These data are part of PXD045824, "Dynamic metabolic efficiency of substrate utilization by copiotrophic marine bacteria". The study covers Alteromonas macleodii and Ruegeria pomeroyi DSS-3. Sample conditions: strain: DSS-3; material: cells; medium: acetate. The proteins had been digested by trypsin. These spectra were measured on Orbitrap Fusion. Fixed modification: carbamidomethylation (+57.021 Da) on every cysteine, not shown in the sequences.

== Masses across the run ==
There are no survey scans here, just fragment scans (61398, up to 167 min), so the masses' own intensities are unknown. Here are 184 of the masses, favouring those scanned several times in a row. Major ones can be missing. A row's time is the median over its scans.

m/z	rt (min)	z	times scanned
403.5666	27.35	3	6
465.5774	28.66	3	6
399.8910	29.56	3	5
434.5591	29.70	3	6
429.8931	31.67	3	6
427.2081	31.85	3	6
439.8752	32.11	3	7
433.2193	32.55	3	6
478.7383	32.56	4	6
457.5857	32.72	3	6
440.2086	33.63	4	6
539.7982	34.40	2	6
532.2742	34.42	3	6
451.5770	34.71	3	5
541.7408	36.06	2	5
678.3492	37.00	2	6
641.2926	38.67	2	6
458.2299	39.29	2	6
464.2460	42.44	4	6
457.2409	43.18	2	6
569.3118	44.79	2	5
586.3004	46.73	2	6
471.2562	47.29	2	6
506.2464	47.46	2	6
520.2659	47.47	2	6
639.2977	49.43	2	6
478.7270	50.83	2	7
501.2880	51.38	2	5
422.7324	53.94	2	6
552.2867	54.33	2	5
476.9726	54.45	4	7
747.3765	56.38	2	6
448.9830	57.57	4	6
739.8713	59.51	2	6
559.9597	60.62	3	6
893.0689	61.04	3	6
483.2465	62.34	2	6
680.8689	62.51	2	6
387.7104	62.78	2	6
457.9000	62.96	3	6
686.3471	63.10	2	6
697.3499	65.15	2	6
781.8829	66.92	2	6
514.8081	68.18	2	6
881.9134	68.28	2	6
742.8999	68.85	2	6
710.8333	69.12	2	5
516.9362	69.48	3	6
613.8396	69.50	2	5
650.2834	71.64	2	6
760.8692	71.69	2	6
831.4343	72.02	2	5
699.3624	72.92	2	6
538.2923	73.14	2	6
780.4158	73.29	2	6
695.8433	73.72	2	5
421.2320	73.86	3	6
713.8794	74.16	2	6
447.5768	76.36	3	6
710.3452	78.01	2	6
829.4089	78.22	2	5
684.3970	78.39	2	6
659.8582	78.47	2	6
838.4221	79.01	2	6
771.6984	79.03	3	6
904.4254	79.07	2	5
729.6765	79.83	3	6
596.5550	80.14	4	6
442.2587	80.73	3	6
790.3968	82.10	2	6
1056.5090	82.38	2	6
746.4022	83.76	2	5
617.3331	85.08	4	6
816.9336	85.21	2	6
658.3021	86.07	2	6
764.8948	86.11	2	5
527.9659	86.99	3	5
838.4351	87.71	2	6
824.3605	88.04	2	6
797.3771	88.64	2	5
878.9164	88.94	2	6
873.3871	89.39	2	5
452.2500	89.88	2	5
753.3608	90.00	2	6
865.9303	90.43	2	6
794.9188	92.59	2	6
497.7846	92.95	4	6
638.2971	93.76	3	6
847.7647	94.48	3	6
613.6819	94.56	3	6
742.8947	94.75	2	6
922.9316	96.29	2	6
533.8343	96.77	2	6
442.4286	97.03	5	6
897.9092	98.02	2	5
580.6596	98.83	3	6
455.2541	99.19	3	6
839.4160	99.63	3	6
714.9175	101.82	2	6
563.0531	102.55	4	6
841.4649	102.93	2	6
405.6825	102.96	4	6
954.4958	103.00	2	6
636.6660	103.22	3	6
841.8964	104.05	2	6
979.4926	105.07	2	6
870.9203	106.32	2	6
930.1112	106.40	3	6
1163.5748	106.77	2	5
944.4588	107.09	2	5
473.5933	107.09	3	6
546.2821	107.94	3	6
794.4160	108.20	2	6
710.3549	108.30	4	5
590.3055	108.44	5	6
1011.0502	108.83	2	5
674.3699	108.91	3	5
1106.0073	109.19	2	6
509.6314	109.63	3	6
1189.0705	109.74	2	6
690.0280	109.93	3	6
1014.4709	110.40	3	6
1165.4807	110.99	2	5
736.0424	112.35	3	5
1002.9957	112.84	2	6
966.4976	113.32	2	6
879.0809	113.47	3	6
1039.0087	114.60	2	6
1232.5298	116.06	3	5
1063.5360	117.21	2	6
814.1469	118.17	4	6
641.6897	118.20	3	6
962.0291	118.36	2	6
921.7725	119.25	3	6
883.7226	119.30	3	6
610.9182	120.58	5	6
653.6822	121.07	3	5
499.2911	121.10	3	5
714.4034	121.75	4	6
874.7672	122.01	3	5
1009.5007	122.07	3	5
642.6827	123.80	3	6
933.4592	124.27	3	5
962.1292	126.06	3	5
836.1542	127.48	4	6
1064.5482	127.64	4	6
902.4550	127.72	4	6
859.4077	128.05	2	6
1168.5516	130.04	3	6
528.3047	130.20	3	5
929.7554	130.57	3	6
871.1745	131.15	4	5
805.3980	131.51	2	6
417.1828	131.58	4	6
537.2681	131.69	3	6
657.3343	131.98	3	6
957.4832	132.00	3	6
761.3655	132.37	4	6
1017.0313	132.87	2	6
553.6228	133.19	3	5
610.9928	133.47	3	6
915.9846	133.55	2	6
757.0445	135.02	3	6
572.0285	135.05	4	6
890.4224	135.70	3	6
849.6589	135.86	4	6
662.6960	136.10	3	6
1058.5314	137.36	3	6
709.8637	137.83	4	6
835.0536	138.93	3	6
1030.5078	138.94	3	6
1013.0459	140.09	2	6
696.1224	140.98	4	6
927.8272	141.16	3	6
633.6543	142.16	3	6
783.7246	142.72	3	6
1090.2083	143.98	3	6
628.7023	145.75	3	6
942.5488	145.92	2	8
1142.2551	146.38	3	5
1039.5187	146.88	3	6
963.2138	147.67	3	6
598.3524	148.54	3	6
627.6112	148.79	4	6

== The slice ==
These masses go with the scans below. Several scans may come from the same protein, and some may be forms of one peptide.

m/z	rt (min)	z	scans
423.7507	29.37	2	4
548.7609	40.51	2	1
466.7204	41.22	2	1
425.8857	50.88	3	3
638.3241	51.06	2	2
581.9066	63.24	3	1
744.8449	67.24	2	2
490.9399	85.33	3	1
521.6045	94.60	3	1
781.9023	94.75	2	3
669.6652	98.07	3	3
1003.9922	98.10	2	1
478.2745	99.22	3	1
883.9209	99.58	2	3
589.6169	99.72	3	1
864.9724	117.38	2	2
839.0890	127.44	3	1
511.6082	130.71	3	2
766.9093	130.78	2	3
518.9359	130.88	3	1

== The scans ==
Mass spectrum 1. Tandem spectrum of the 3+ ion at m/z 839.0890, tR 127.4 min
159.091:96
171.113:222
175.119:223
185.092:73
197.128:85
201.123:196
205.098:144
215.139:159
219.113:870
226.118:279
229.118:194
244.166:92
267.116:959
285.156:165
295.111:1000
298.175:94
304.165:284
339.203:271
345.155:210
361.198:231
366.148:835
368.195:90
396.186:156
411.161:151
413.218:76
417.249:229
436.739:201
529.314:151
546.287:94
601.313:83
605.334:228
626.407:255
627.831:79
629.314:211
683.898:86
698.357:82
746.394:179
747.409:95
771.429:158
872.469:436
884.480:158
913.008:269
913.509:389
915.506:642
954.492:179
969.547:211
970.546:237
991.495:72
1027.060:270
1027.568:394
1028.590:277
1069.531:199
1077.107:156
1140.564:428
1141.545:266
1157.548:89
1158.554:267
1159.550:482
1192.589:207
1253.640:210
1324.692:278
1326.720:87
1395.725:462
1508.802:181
What each peak is: y5 = 417.25, y6 = 546.29, y8 = 746.39, y10 = 954.49, y11 = 1069.53, y12 = 1140.56, y13 = 1253.64, y14 = 1324.69, y15 = 1395.73, y15^2 = 698.36, y16 = 1508.80, b2 = 295.11, b3 = 366.15, y2-NH3 = 201.12, a2 = 267.12, internal DAHS = 411.16
Interpretation: YMAVEGAN(deam)GLIAAIADAHSLEAAGAK - fairly high, 85% or YMAVEGANGLIAAIADAHSLEAAGAK picked at isotope +1 - very low, 5%
The 1 Da shift has two readings: isotope or deamidation.
Protein: Kinase, pfkB family (SPO2060, Q5LRR5)

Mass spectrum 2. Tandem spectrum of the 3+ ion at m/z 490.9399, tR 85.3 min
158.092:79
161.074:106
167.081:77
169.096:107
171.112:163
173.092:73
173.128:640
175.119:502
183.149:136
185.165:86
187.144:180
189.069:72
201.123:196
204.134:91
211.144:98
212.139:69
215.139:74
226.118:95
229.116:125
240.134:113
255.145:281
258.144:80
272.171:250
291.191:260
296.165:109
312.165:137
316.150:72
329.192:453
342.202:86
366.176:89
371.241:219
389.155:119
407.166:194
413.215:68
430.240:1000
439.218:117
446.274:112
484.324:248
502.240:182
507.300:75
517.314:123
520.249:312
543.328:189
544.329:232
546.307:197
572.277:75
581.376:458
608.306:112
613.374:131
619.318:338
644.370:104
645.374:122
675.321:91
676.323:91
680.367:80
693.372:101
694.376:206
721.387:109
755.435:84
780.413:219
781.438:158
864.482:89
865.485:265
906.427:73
What each peak is: y1 = 175.12, y2 = 272.17, y3 = 371.24, y4 = 484.32, y5 = 581.38, y5^2 = 291.19, y7 = 755.44, b4 = 407.17, b5 = 520.25, b6 = 619.32, y1-NH3 = 158.09, y2-NH3 = 255.15, b4-H2O = 389.16, b5-H2O = 502.24
Interpretation: (pyro)-QGHTIVPSSPLVPR - high, 99%
Protein: Alanine--tRNA ligase (alaS, Q5LRU1)

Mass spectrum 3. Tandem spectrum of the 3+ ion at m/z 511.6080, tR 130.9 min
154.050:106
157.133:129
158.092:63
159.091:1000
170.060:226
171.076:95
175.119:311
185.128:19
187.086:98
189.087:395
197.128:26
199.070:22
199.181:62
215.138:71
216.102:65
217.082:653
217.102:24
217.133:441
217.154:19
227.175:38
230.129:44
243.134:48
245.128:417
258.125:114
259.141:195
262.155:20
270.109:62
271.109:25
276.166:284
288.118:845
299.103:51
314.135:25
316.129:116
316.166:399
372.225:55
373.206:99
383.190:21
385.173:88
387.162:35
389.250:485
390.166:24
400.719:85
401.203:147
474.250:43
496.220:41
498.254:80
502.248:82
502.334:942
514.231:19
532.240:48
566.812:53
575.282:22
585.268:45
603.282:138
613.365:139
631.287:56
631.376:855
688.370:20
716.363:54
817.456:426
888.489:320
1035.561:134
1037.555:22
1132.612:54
What each peak is: y1 = 175.12, y2 = 276.17, y3 = 389.25, y4 = 502.33, y5 = 631.38, y6 = 817.46, y7 = 888.49, y8 = 1035.56, y9 = 1132.61, y9^2 = 566.81, b2 = 217.08, b3 = 288.12, b4 = 401.20, b5 = 498.25, b7 = 716.36, y1-NH3 = 158.09, y2-NH3 = 259.14, y3-NH3 = 372.23, y5-H2O = 613.37, y6-NH3^2 = 400.72, b2-H2O = 199.07, b3-H2O = 270.11, b4-H2O = 383.19, a2 = 189.09, a4 = 373.21, a7 = 688.37, internal AI-CO = 157.13, internal AI = 185.13, internal IT-H2O = 197.13, internal LI-CO = 199.18, internal IT = 215.14, internal PF-CO = 217.13, internal LI = 227.18, internal AW-CO = 230.13, internal EL = 243.13, internal PF = 245.13, internal AW = 258.13, internal WE = 316.13, internal PFA = 316.17, internal PFAW = 502.25, internal PFAWE = 631.29, Imm-W = 159.09
Interpretation: SEAIPFAWELITR - high, 99%
Protein: Alanine--tRNA ligase (alaS, Q5LRU1)

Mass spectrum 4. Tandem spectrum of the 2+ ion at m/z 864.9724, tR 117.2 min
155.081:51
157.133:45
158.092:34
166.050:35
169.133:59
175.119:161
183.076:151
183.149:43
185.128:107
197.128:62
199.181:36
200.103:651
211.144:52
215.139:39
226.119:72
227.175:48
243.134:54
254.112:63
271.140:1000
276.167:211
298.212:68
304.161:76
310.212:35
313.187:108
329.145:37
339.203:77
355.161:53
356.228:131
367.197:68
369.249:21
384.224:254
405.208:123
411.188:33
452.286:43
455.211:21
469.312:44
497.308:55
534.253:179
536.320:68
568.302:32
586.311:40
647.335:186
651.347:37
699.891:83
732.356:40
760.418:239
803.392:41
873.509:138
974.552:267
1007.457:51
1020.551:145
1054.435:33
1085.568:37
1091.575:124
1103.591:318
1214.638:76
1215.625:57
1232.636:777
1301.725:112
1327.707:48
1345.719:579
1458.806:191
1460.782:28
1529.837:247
What each peak is: y1 = 175.12, y2 = 276.17, y3 = 405.21, y4 = 534.25, y5 = 647.34, y6 = 760.42, y7 = 873.51, y8 = 974.55, y9 = 1103.59, y10 = 1232.64, y11 = 1345.72, y12 = 1458.81, y13 = 1529.84, b2 = 200.10, b3 = 271.14, b4 = 384.22, b5 = 497.31, y1-NH3 = 158.09, y11-H2O = 1327.71, b2-NH3 = 183.08, b3-NH3 = 254.11, b4-NH3 = 367.20, a4 = 356.23, a5 = 469.31, internal AL-CO = 157.13, internal AL = 185.13, internal TL-H2O = 197.13, internal LI-CO = 199.18, internal TL = 215.14, internal LI = 227.18, internal IE = 243.13, internal ALI = 298.21, internal QAL = 313.19
Interpretation: AQALIEETLLLEETR - high, 99%
Protein: Alanine--tRNA ligase (alaS, Q5LRU1)

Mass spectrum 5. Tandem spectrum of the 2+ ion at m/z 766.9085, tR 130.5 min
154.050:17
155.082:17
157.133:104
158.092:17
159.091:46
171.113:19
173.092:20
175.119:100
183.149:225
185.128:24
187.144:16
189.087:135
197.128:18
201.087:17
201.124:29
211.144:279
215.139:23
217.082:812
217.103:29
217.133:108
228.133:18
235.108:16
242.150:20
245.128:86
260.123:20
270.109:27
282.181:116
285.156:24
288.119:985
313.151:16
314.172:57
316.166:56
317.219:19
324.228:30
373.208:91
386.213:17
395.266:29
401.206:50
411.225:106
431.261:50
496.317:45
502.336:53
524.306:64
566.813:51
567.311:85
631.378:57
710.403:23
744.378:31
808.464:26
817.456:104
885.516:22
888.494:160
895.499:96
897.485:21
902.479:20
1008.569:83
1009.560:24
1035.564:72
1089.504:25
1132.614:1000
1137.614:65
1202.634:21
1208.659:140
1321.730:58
The same neutral mass as scan 3, in a different charge state and at about the same time. Shared peaks include scan 3's y1, y4, y5, y6, y7, y8, y9 and y9^2.
What each peak is: y1 = 175.12, y4 = 502.34, y5 = 631.38, y6 = 817.46, y7 = 888.49, y8 = 1035.56, y9 = 1132.61, y9^2 = 566.81, b2 = 217.08, b3 = 288.12, b4 = 401.21, y1-NH3 = 158.09, b3-H2O = 270.11, a2 = 189.09, a3 = 260.12, a4 = 373.21, internal AI-CO = 157.13, internal EA-CO = 173.09, internal AI = 185.13, internal IT-CO = 187.14, internal IT-H2O = 197.13, internal EA = 201.09, internal IT = 215.14, internal PF-CO = 217.13, internal PF = 245.13, internal AIP = 282.18, internal EAI = 314.17, internal PFA = 316.17, internal EAIP = 411.23, Imm-W = 159.09
Interpretation: SEAIPFAWELITR - high, 99%
Protein: Alanine--tRNA ligase (alaS, Q5LRU1)
Likely co-fragmented peptide: LPLAEISTYLNGLK/2 at m/z 766.44, with b2 = 211.14, y3 = 317.22, b3 = 324.23, b4 = 395.27, y4 = 431.26, b5 = 524.31, y9 = 1008.57, y10 = 1137.61, y11 = 1208.66, y12 = 1321.73

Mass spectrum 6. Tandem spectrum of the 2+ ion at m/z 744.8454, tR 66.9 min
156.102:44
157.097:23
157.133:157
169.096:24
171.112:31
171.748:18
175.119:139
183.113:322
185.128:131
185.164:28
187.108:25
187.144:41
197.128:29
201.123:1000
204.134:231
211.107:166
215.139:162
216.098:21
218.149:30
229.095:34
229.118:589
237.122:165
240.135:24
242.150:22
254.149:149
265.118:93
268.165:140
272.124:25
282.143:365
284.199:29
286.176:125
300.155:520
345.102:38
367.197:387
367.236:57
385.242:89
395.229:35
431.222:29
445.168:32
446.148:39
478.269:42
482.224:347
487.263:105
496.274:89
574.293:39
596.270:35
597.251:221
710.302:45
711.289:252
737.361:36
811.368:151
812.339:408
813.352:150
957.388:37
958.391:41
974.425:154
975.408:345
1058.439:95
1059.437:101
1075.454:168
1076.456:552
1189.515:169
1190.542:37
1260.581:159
What each peak is: none made
Interpretation: not identified
Some peaks fit a peptide that may have been co-isolated: EVALTYTNNDYGK/2 at m/z 744.35, with y2 = 204.13, b2 = 229.12, b3 = 300.16, y3 = 367.20, y4 = 482.22, y5 = 596.27, y8 = 974.43

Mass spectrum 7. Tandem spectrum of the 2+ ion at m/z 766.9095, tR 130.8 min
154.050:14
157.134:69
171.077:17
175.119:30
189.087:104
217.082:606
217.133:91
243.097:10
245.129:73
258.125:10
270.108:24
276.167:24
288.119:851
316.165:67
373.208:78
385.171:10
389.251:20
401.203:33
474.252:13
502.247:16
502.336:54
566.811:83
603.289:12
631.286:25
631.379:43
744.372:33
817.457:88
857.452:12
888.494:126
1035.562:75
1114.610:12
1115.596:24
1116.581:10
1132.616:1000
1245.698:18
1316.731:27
The same precursor as scan 5 and at about the same time. Recurring here: scan 5's y1, y4, y5, y6, y7, y8, y9 and y9^2.
What each peak is: y1 = 175.12, y2 = 276.17, y3 = 389.25, y4 = 502.34, y5 = 631.38, y6 = 817.46, y7 = 888.49, y8 = 1035.56, y9 = 1132.62, y9^2 = 566.81, y10 = 1245.70, y11 = 1316.73, b2 = 217.08, b3 = 288.12, b4 = 401.20, y9-H2O = 1114.61, y9-NH3 = 1115.60, b3-H2O = 270.11, a2 = 189.09, a4 = 373.21, internal PF-CO = 217.13, internal PF = 245.13, internal AW = 258.13, internal PFA = 316.17, internal PFAW = 502.25, internal PFAWE = 631.29, internal PFAWEL = 744.37
Interpretation: SEAIPFAWELITR - high, 99%
Protein: Alanine--tRNA ligase (alaS, Q5LRU1)

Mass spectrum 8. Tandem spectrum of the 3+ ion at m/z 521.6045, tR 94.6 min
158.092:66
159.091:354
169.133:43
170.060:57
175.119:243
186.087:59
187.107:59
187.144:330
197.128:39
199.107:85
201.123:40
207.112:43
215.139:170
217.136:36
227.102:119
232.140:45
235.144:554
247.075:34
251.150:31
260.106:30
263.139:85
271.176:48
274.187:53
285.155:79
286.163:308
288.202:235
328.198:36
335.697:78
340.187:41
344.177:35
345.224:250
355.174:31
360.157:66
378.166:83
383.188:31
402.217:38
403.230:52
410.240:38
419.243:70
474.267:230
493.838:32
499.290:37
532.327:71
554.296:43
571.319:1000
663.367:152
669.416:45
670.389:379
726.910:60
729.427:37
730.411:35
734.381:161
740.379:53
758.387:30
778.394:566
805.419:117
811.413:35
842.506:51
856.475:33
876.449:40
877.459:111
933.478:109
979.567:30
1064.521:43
What each peak is: y1 = 175.12, y2 = 232.14, y3 = 345.22, y4 = 474.27, y5 = 571.32, y5^2 = 286.16, y6 = 734.38, y7 = 805.42, y8 = 876.45, y9 = 933.48, y10 = 1064.52, b2 = 215.14, b5 = 499.29, b8 = 758.39, y1-NH3 = 158.09, y3-NH3 = 328.20, y5-NH3 = 554.30, b2-H2O = 197.13, b8-H2O = 740.38, b9-H2O = 811.41, a2 = 187.14, internal GQ = 186.09, internal PE-CO = 199.11, internal PE = 227.10, internal QM = 260.11, internal VGQ = 285.16, internal PEL = 340.19
Interpretation: TLVGQMGAAYPELGR - high, 99%
Protein: Alanine--tRNA ligase (alaS, Q5LRU1)
Likely co-fragmented peptide: YVDMIMIR/2 at m/z 520.77, with b2 = 263.14, y2 = 288.20, b3 = 378.17, y3 = 419.24, y4 = 532.33, y5 = 663.37, y6 = 778.39, y7 = 877.46

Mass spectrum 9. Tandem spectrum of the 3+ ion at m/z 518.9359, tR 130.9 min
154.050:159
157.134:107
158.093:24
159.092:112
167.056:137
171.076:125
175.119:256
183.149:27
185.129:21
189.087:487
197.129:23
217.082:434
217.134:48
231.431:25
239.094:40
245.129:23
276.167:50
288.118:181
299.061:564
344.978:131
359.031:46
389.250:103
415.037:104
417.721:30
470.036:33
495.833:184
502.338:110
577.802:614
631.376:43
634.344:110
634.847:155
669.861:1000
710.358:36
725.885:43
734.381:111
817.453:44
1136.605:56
What each peak is: none made
Interpretation: no confident match

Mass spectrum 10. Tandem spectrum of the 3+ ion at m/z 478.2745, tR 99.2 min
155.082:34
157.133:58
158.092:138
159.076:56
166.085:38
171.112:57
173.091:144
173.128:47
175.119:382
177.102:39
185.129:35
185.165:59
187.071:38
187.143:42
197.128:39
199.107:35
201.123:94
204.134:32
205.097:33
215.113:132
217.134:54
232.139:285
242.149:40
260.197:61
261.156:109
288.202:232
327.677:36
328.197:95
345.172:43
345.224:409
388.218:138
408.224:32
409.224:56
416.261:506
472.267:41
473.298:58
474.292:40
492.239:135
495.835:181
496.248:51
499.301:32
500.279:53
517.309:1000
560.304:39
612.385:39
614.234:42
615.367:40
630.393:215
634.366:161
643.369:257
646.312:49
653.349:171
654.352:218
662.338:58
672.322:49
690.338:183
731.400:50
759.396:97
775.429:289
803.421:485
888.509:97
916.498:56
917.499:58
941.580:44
What each peak is: y1 = 175.12, y2 = 232.14, y3 = 345.22, y4 = 416.26, y5 = 517.31, y6 = 630.39, y9 = 941.58, y12^2 = 643.37, b2 = 205.10, b4 = 492.24, b6 = 690.34, b7 = 803.42, b8 = 916.50, y1-NH3 = 158.09, y2-NH3 = 215.11, y3-NH3 = 328.20, y5-H2O = 499.30, y5-NH3 = 500.28, y6-H2O = 612.39, y12-H2O^2 = 634.37, b6-H2O = 672.32, a2 = 177.10, a7 = 775.43, a8 = 888.51, precursor-H2O^3 = 472.27, internal TA-H2O = 155.08, internal AI-CO = 157.13, internal IG = 171.11, internal TA = 173.09, internal AI = 185.13, internal PT = 199.11, internal AIG = 242.15, internal GMR = 345.17, b8 13C = 917.50
Interpretation: FGMRPTLLTAIGR - high, 99%
Protein: Kinase, pfkB family (SPO2060, Q5LRR5)

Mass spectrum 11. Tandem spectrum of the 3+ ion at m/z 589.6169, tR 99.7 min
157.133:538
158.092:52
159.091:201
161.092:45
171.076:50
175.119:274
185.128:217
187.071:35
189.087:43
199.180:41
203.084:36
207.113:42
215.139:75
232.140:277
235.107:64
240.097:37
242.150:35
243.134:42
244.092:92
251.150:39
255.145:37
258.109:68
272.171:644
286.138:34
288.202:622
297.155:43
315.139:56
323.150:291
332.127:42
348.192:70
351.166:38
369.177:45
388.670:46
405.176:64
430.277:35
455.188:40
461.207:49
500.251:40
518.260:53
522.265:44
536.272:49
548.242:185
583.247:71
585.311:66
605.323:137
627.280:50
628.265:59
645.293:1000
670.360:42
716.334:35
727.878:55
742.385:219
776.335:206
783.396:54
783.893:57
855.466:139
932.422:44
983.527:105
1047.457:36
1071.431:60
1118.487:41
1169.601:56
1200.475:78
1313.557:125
What each peak is: y1 = 175.12, y2 = 232.14, y4 = 461.21, y5 = 548.24, y6 = 645.29, y6^2 = 323.15, y7 = 776.34, y7^2 = 388.67, y9 = 932.42, y10 = 1047.46, y11 = 1118.49, b2 = 189.09, b5 = 536.27, y1-NH3 = 158.09, y6-H2O = 627.28, y6-NH3 = 628.27, b2-H2O = 171.08, b3-H2O = 258.11, b4-H2O = 405.18, b5-H2O = 518.26, a2 = 161.09, internal ADG = 244.09, internal SFL = 348.19
Interpretation: STSFLIADGVMPSNDGR - high, 99%
Protein: Alanine--tRNA ligase (alaS, Q5LRU1)
Likely co-fragmented peptide: ALQDGLWQLHTTDLR/3 at m/z 589.64, with b2 = 185.13, y2 = 288.20, y5 = 605.32, y6 = 742.39, y7 = 855.47, y8 = 983.53, y9 = 1169.60

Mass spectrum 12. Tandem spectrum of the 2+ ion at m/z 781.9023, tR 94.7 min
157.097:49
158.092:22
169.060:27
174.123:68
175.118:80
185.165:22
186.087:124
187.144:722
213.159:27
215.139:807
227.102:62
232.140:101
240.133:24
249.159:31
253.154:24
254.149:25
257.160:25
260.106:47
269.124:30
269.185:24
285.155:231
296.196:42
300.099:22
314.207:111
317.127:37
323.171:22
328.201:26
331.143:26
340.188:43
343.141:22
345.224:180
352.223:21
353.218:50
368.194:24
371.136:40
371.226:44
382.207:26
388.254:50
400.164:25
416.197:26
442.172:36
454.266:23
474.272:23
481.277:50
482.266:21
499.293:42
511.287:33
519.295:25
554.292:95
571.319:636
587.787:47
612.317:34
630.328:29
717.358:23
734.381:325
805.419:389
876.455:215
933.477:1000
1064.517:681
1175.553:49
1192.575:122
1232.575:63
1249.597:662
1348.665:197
The same neutral mass as scan 8, in a different charge state and at about the same time. Shared peaks include scan 8's y2, y3, y5, y6, y7, y8, y9 and y10.
What each peak is: y1 = 175.12, y2 = 232.14, y3 = 345.22, y5 = 571.32, y6 = 734.38, y7 = 805.42, y8 = 876.46, y9 = 933.48, y10 = 1064.52, y11 = 1192.58, y12 = 1249.60, y13 = 1348.67, b2 = 215.14, b3 = 314.21, b4 = 371.23, b6 = 630.33, y1-NH3 = 158.09, y3-NH3 = 328.20, y5-NH3 = 554.29, y6-NH3 = 717.36, y11-NH3 = 1175.55, y11-H2O^2 = 587.79, y12-NH3 = 1232.58, b3-H2O = 296.20, b4-H2O = 353.22, b5-H2O = 481.28, b6-H2O = 612.32, a2 = 187.14, internal VG = 157.10, internal LV-CO = 185.17, internal GQ = 186.09, internal LV = 213.16, internal PE = 227.10, internal QM = 260.11, internal VGQ = 285.16, internal GQM = 317.13, internal MGAA = 331.14, internal PEL = 340.19, internal VGQM = 416.20
Interpretation: TLVGQMGAAYPELGR - high, 99%
Protein: Alanine--tRNA ligase (alaS, Q5LRU1)

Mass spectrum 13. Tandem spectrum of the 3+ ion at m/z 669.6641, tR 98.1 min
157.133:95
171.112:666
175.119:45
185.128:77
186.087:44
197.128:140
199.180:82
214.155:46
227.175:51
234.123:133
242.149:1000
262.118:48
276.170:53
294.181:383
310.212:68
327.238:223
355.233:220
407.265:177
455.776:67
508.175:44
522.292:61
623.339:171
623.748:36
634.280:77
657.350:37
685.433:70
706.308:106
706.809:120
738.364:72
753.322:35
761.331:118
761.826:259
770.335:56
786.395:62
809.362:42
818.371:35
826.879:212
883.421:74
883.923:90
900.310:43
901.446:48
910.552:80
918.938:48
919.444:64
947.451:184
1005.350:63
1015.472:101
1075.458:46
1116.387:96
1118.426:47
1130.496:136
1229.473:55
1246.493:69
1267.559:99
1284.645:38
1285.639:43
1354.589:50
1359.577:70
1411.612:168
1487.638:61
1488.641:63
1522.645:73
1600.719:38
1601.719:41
What each peak is: y2 = 294.18, y3 = 407.27, y4 = 522.29, y5 = 623.34, y6 = 738.36, y8 = 1015.47, y9 = 1130.50, y10 = 1267.56, y10^2 = 634.28, y11 = 1354.59, y12 = 1411.61, y12^2 = 706.31, y13^2 = 770.34, y14^2 = 826.88, y15^2 = 883.42, y16^2 = 918.94, y17^2 = 947.45, b2 = 171.11, b3 = 242.15, b4 = 355.23, b15 = 1600.72, y2-H2O = 276.17, y13-NH3 = 1522.65, y13-H2O^2 = 761.33, y13-NH3^2 = 761.83, y14-NH3^2 = 818.37, a3 = 214.16, a4 = 327.24, internal AL-CO = 157.13, internal AL = 185.13, internal QG = 186.09, internal LL-CO = 199.18, internal LL = 227.18, y12^2 13C = 706.81, y15^2 13C = 883.92, y16^2 13C = 919.44, b15 13C = 1601.72
Interpretation: IGALLQGSHDNYDTDLFK - high, 99%
Protein: Alanine--tRNA ligase (alaS, Q5LRU1)

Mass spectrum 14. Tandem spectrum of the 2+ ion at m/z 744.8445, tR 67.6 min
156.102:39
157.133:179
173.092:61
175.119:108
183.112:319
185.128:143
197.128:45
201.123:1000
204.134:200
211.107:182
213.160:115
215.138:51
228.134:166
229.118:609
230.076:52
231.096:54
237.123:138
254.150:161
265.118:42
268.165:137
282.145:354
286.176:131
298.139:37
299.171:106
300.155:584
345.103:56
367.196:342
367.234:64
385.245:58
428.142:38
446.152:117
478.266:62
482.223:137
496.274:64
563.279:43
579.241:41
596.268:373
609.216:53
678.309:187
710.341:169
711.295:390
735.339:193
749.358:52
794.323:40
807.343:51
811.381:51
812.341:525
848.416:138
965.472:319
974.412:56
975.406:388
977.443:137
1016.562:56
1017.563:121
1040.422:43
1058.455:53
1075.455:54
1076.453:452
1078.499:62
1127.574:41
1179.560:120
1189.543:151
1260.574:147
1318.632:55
What each peak is: none made
Interpretation: unknown

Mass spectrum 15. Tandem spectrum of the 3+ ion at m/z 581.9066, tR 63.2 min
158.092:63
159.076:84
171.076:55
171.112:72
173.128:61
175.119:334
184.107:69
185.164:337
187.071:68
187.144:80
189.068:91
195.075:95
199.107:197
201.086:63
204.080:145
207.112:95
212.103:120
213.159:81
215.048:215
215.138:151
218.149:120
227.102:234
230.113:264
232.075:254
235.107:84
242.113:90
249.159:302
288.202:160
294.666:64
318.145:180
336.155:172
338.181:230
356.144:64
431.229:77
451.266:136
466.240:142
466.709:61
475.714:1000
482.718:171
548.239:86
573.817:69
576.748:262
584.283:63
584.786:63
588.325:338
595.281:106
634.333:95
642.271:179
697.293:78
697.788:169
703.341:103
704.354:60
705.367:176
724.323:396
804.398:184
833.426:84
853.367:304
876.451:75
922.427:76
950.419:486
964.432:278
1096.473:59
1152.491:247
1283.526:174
What each peak is: y1 = 175.12, y2 = 338.18, y3 = 451.27, y4 = 588.33, y4^2 = 294.67, y6 = 804.40, y7 = 964.43, y7^2 = 482.72, y8^2 = 548.24, y9 = 1152.49, y9^2 = 576.75, y10 = 1283.53, y10^2 = 642.27, b2 = 232.08, y1-NH3 = 158.09, y11-H2O^2 = 697.29, y11-NH3^2 = 697.79, a2 = 204.08
Interpretation: ACTQMGMCTDHIYR - high, 99%
Protein: Kinase, pfkB family (SPO2060, Q5LRR5)
Likely co-fragmented peptide: LVPEEESGFR/2 at m/z 581.79, with b2 = 213.16, y4 = 466.24, y5 = 595.28, y6 = 724.32, y7 = 853.37, y8 = 950.42

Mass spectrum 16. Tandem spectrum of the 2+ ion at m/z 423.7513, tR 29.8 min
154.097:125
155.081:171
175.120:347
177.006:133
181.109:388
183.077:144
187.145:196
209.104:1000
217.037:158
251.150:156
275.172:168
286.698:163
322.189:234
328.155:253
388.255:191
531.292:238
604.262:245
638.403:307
What each peak is: y3 = 275.17, y4 = 388.26, y6 = 638.40, b2 = 209.10, b3-H2O = 328.16, a2 = 181.11, internal HL = 251.15, internal AHL = 322.19
Interpretation: HAHLLGAK - fairly high, 90%
Protein: Alanine--tRNA ligase (alaS, Q5LRU1)

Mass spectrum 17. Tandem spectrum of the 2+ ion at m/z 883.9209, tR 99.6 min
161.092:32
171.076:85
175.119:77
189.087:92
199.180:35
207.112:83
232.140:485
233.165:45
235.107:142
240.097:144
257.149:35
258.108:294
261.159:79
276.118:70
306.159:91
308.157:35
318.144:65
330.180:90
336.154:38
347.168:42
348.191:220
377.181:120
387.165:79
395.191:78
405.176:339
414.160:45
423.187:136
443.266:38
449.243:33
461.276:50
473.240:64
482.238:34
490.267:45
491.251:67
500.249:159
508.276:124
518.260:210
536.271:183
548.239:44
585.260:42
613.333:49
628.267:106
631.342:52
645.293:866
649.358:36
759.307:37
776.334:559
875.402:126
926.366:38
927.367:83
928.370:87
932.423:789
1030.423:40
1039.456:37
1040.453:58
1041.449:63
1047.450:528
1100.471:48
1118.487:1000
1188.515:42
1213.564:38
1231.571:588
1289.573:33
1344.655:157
Same neutral mass as scan 11, at another charge and at about the same time. The peaks in common include scan 11's y1, y2, y5, y6, y7, y9, y10 and y11.
What each peak is: y1 = 175.12, y2 = 232.14, y3 = 347.17, y5 = 548.24, y6 = 645.29, y7 = 776.33, y8 = 875.40, y9 = 932.42, y10 = 1047.45, y11 = 1118.49, y12 = 1231.57, y13 = 1344.66, b2 = 189.09, b3 = 276.12, b4 = 423.19, b5 = 536.27, b6 = 649.36, y6-NH3 = 628.27, y7-NH3 = 759.31, y10-NH3 = 1030.42, y11-H2O = 1100.47, y12-H2O = 1213.56, b2-H2O = 171.08, b3-H2O = 258.11, b4-H2O = 405.18, b5-H2O = 518.26, b6-H2O = 631.34, a2 = 161.09, a4 = 395.19, a5 = 508.28, internal SF-CO = 207.11, internal FL-CO = 233.17, internal SF = 235.11, internal FL = 261.16, internal TSF-H2O = 318.14, internal SFL-H2O = 330.18, internal TSF = 336.15, internal SFL = 348.19, internal PSND = 414.16, internal SFLI = 461.28
Interpretation: STSFLIADGVMPSNDGR - high, 99%
Protein: Alanine--tRNA ligase (alaS, Q5LRU1)

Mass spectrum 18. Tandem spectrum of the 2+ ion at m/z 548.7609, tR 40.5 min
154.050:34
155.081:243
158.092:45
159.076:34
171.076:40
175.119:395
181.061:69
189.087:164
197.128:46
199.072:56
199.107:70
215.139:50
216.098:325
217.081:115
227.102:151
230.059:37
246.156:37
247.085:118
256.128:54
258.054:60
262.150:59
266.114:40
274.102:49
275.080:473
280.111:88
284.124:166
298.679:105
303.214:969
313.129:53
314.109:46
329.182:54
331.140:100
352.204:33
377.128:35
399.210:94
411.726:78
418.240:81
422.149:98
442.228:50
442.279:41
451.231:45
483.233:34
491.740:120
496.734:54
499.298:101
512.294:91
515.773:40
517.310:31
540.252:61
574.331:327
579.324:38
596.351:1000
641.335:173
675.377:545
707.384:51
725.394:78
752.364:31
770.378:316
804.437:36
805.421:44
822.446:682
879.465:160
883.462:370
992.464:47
What each peak is: y1 = 175.12, y2 = 303.21, y3 = 418.24, y4 = 517.31, y5 = 574.33, y6 = 675.38, y7 = 822.45, y7^2 = 411.73, y8^2 = 491.74, b2 = 275.08, b3 = 422.15, y1-NH3 = 158.09, y4-H2O = 499.30, y7-H2O = 804.44, y7-NH3 = 805.42, y8-NH3^2 = 483.23, b2-NH3 = 258.05, a2 = 247.09, precursor-NH3^2 = 540.25, internal TG = 159.08
Interpretation: NCFTGVDKR - high, 99%
Protein: Alanine--tRNA ligase (alaS, Q5LRU1)
Likely co-fragmented peptide: SEGPEPGPVAR/2 at m/z 548.27, with b2 = 217.08, y2 = 246.16, b3 = 274.10, y4 = 442.28, y6 = 596.35, y7 = 725.39, y9 = 879.47

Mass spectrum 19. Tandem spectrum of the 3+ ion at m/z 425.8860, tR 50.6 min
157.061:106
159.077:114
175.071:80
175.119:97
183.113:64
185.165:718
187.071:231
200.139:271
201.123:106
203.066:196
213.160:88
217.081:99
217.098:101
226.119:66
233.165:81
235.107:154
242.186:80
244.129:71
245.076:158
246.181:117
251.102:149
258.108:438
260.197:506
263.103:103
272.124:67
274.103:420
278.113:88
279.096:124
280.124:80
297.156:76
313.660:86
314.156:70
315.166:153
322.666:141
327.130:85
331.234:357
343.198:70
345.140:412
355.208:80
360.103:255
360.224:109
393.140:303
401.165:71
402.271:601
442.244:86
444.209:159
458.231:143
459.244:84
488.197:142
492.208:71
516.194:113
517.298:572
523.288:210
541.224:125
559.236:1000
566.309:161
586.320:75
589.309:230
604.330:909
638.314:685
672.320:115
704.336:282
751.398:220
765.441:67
What each peak is: y2 = 260.20, y3 = 331.23, y4 = 402.27, y5 = 517.30, y6 = 604.33, b2 = 200.14, b3 = 315.17, b4 = 444.21, b5 = 559.24, b5^2 = 280.12, b6 = 672.32, y2-H2O = 242.19, y6-H2O = 586.32, b2-NH3 = 183.11, b3-H2O = 297.16, b5-H2O = 541.22, internal DAA = 258.11, internal SDA = 274.10, internal SDAA = 345.14, internal DED = 360.10, internal KDED = 488.20
Interpretation: AKDEDLSDAALK - high, 99%
Protein: Large ribosomal subunit protein bL28 (rpmB, Q5LUS9)
Likely co-fragmented peptide: VIDYNVK/2 at m/z 425.74, with b2 = 213.16, y2 = 246.18, y3 = 360.22, y4 = 523.29, y5 = 638.31, y6 = 751.40

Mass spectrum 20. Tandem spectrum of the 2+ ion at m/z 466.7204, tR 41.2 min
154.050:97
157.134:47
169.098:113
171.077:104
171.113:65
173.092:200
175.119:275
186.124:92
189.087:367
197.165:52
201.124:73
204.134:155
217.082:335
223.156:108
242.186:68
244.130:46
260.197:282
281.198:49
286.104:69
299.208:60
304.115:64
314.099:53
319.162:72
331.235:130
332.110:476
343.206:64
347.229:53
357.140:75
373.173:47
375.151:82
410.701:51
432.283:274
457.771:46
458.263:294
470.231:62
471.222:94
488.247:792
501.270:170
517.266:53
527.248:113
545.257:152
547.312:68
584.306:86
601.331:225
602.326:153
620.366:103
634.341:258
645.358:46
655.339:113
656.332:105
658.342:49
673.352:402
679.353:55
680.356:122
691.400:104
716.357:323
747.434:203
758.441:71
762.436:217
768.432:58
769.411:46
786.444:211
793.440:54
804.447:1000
What each peak is: y1 = 175.12, y4 = 488.25, y5 = 601.33, y6 = 716.36, b2 = 217.08, b3 = 332.11, y4-NH3 = 471.22, y5-NH3 = 584.31, b3-H2O = 314.10, a2 = 189.09, a3 = 304.12
Interpretation: SEDLPTDR - high, 99%
Protein: Kinase, pfkB family (SPO2060, Q5LRR5)
Likely co-fragmented peptide: KGLSDTALK/2 at m/z 466.77, with b2 = 186.12, y2 = 260.20, b3 = 299.21, y3 = 331.24, y4 = 432.28, b5 = 501.27, y5 = 547.31, y6 = 634.34, b7 = 673.35, y8 = 804.45

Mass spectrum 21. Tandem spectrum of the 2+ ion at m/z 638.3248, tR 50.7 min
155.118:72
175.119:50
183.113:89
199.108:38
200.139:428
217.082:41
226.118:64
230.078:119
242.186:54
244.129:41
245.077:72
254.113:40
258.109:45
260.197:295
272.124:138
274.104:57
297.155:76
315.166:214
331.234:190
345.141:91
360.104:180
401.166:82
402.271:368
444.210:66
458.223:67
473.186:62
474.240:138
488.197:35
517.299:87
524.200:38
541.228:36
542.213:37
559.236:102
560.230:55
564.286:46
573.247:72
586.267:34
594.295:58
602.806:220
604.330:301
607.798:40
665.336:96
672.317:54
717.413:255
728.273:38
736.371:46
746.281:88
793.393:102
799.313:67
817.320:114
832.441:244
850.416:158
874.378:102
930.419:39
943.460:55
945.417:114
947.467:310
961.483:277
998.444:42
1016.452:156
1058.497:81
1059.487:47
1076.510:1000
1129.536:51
The same neutral mass as scan 19, in a different charge state and at about the same time. Shared peaks include that scan's b4, b5, b6, y2, y3, y4, y5 and y6.
What each peak is: y2 = 260.20, y3 = 331.23, y4 = 402.27, y5 = 517.30, y6 = 604.33, y7 = 717.41, y8 = 832.44, y9 = 961.48, y10 = 1076.51, y11^2 = 602.81, b2 = 200.14, b3 = 315.17, b4 = 444.21, b5 = 559.24, b6 = 672.32, b8 = 874.38, b9 = 945.42, b10 = 1016.45, b11 = 1129.54, y2-H2O = 242.19, y10-H2O = 1058.50, y10-NH3 = 1059.49, y11-NH3^2 = 594.30, b2-NH3 = 183.11, b3-H2O = 297.16, b5-H2O = 541.23, b5-NH3 = 542.21, b10-H2O = 998.44, internal DE-CO = 217.08, internal KD = 244.13, internal DE = 245.08, internal DAA = 258.11, internal SDA = 274.10, internal SDAA = 345.14, internal DED = 360.10, internal DEDL = 473.19, internal KDED = 488.20
Interpretation: AKDEDLSDAALK - high, 99%
Protein: Large ribosomal subunit protein bL28 (rpmB, Q5LUS9)
Likely co-fragmented peptide: DNTPGGATFNGAR/2 at m/z 639.30, with y1 = 175.12, b2 = 230.08, y5 = 564.29, y6 = 665.34, y7 = 736.37, y8 = 793.39, y9 = 850.42, y10 = 947.47

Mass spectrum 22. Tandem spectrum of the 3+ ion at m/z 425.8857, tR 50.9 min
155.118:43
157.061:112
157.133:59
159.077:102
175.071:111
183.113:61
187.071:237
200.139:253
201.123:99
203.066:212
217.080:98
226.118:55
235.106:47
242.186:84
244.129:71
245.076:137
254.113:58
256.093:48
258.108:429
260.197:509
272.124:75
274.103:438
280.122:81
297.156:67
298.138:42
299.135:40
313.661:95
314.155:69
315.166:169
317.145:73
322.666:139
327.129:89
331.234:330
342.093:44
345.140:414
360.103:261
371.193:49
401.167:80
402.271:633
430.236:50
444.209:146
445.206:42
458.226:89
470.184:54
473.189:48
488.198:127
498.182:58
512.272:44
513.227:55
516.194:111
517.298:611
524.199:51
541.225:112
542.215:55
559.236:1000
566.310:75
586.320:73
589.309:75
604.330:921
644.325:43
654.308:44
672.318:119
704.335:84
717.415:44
The same neutral mass as scan 21, at another charge and at about the same time. The peaks in common include that scan's b5, b6, y2, y3, y4, y5, y6 and y7.
What each peak is: y2 = 260.20, y3 = 331.23, y4 = 402.27, y5 = 517.30, y6 = 604.33, y7 = 717.42, b2 = 200.14, b3 = 315.17, b4 = 444.21, b5 = 559.24, b5^2 = 280.12, b6 = 672.32, y2-H2O = 242.19, y6-H2O = 586.32, b2-NH3 = 183.11, b3-H2O = 297.16, b3-NH3 = 298.14, b5-H2O = 541.23, b6-H2O = 654.31, a6 = 644.33, internal DA-CO = 159.08, internal SD-CO = 175.07, internal DA = 187.07, internal LS = 201.12, internal SD = 203.07, internal DE-CO = 217.08, internal KD = 244.13, internal DE = 245.08, internal SDA-H2O = 256.09, internal DAA = 258.11, internal SDA = 274.10, internal DED-H2O = 342.09, internal SDAA = 345.14, internal DED = 360.10, internal DAAL = 371.19, internal DEDL = 473.19, internal KDED = 488.20
Interpretation: AKDEDLSDAALK - high, 99%
Protein: Large ribosomal subunit protein bL28 (rpmB, Q5LUS9)

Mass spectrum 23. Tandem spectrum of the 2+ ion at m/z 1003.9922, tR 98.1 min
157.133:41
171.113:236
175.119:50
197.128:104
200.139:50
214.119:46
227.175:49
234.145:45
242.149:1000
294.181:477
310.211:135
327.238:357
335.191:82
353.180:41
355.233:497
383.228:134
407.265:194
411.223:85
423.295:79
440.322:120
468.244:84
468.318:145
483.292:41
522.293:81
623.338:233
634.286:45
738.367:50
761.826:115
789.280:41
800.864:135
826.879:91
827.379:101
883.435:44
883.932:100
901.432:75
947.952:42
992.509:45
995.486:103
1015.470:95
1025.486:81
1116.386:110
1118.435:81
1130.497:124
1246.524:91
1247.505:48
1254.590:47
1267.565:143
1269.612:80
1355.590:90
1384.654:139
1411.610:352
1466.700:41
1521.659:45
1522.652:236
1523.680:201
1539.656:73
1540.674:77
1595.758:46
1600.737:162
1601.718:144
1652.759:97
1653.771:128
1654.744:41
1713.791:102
Same neutral mass as scan 13, in a different charge state and at about the same time. Recurring here: scan 13's y5, y6, y8, y9, y10, y10^2, y12 and y14^2.
What each peak is: y2 = 294.18, y3 = 407.27, y4 = 522.29, y5 = 623.34, y6 = 738.37, y7 = 901.43, y8 = 1015.47, y9 = 1130.50, y10 = 1267.57, y10^2 = 634.29, y12 = 1411.61, y13 = 1539.66, y14 = 1652.76, y14^2 = 826.88, b2 = 171.11, b3 = 242.15, b4 = 355.23, b5 = 468.32, b10 = 992.51, b12 = 1269.61, b13 = 1384.65, b15 = 1600.74, b15^2 = 800.86, b16 = 1713.79, y13-H2O = 1521.66, y13-NH3 = 1522.65, y13-NH3^2 = 761.83, a4 = 327.24, a5 = 440.32, precursor-NH3^2 = 995.49, internal LL = 227.18, y14^2 13C = 827.38, y14 13C = 1653.77
Interpretation: IGALLQGSHDNYDTDLFK - high, 99%
Protein: Alanine--tRNA ligase (alaS, Q5LRU1)

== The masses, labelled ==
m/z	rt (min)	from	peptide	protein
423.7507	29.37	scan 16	HAHLLGAK	alaS
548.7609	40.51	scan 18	NCFTGVDKR	alaS
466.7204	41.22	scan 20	SEDLPTDR	Kinase, pfkB family (Q5LRR5)
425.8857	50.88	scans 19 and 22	AKDEDLSDAALK	rpmB
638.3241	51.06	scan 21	AKDEDLSDAALK	rpmB
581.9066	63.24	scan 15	ACTQMGMCTDHIYR	Kinase, pfkB family (Q5LRR5)
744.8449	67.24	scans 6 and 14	unknown	-
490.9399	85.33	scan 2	(pyro)-QGHTIVPSSPLVPR	alaS
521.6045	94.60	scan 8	TLVGQMGAAYPELGR	alaS
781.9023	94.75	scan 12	TLVGQMGAAYPELGR	alaS
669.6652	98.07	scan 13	IGALLQGSHDNYDTDLFK	alaS
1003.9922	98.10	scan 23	IGALLQGSHDNYDTDLFK	alaS
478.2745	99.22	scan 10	FGMRPTLLTAIGR	Kinase, pfkB family (Q5LRR5)
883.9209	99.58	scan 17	STSFLIADGVMPSNDGR	alaS
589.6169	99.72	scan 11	STSFLIADGVMPSNDGR	alaS
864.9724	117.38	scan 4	AQALIEETLLLEETR	alaS
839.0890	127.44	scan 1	YMAVEGAN(deam)GLIAAIADAHSLEAAGAK	Kinase, pfkB family (Q5LRR5)
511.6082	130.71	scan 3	SEAIPFAWELITR	alaS
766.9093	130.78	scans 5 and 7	SEAIPFAWELITR	alaS
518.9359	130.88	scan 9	unknown	-

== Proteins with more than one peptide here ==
- Scans 1, 10, 15 and 20: 4 peptides of Kinase, pfkB family (SPO2060, Q5LRR5). These scans cover residues 53-65 and 75-122 of its 297 residues.
- Scans 2, 3, 4, 5, 7, 8, 11, 12, 13, 16, 17, 18 and 23: 8 peptides of Alanine--tRNA ligase (alaS, Q5LRU1). These scans cover residues 18-31, 48-56, 104-116, 233-250, 281-297, 311-318 and 328-357 of its 890 residues.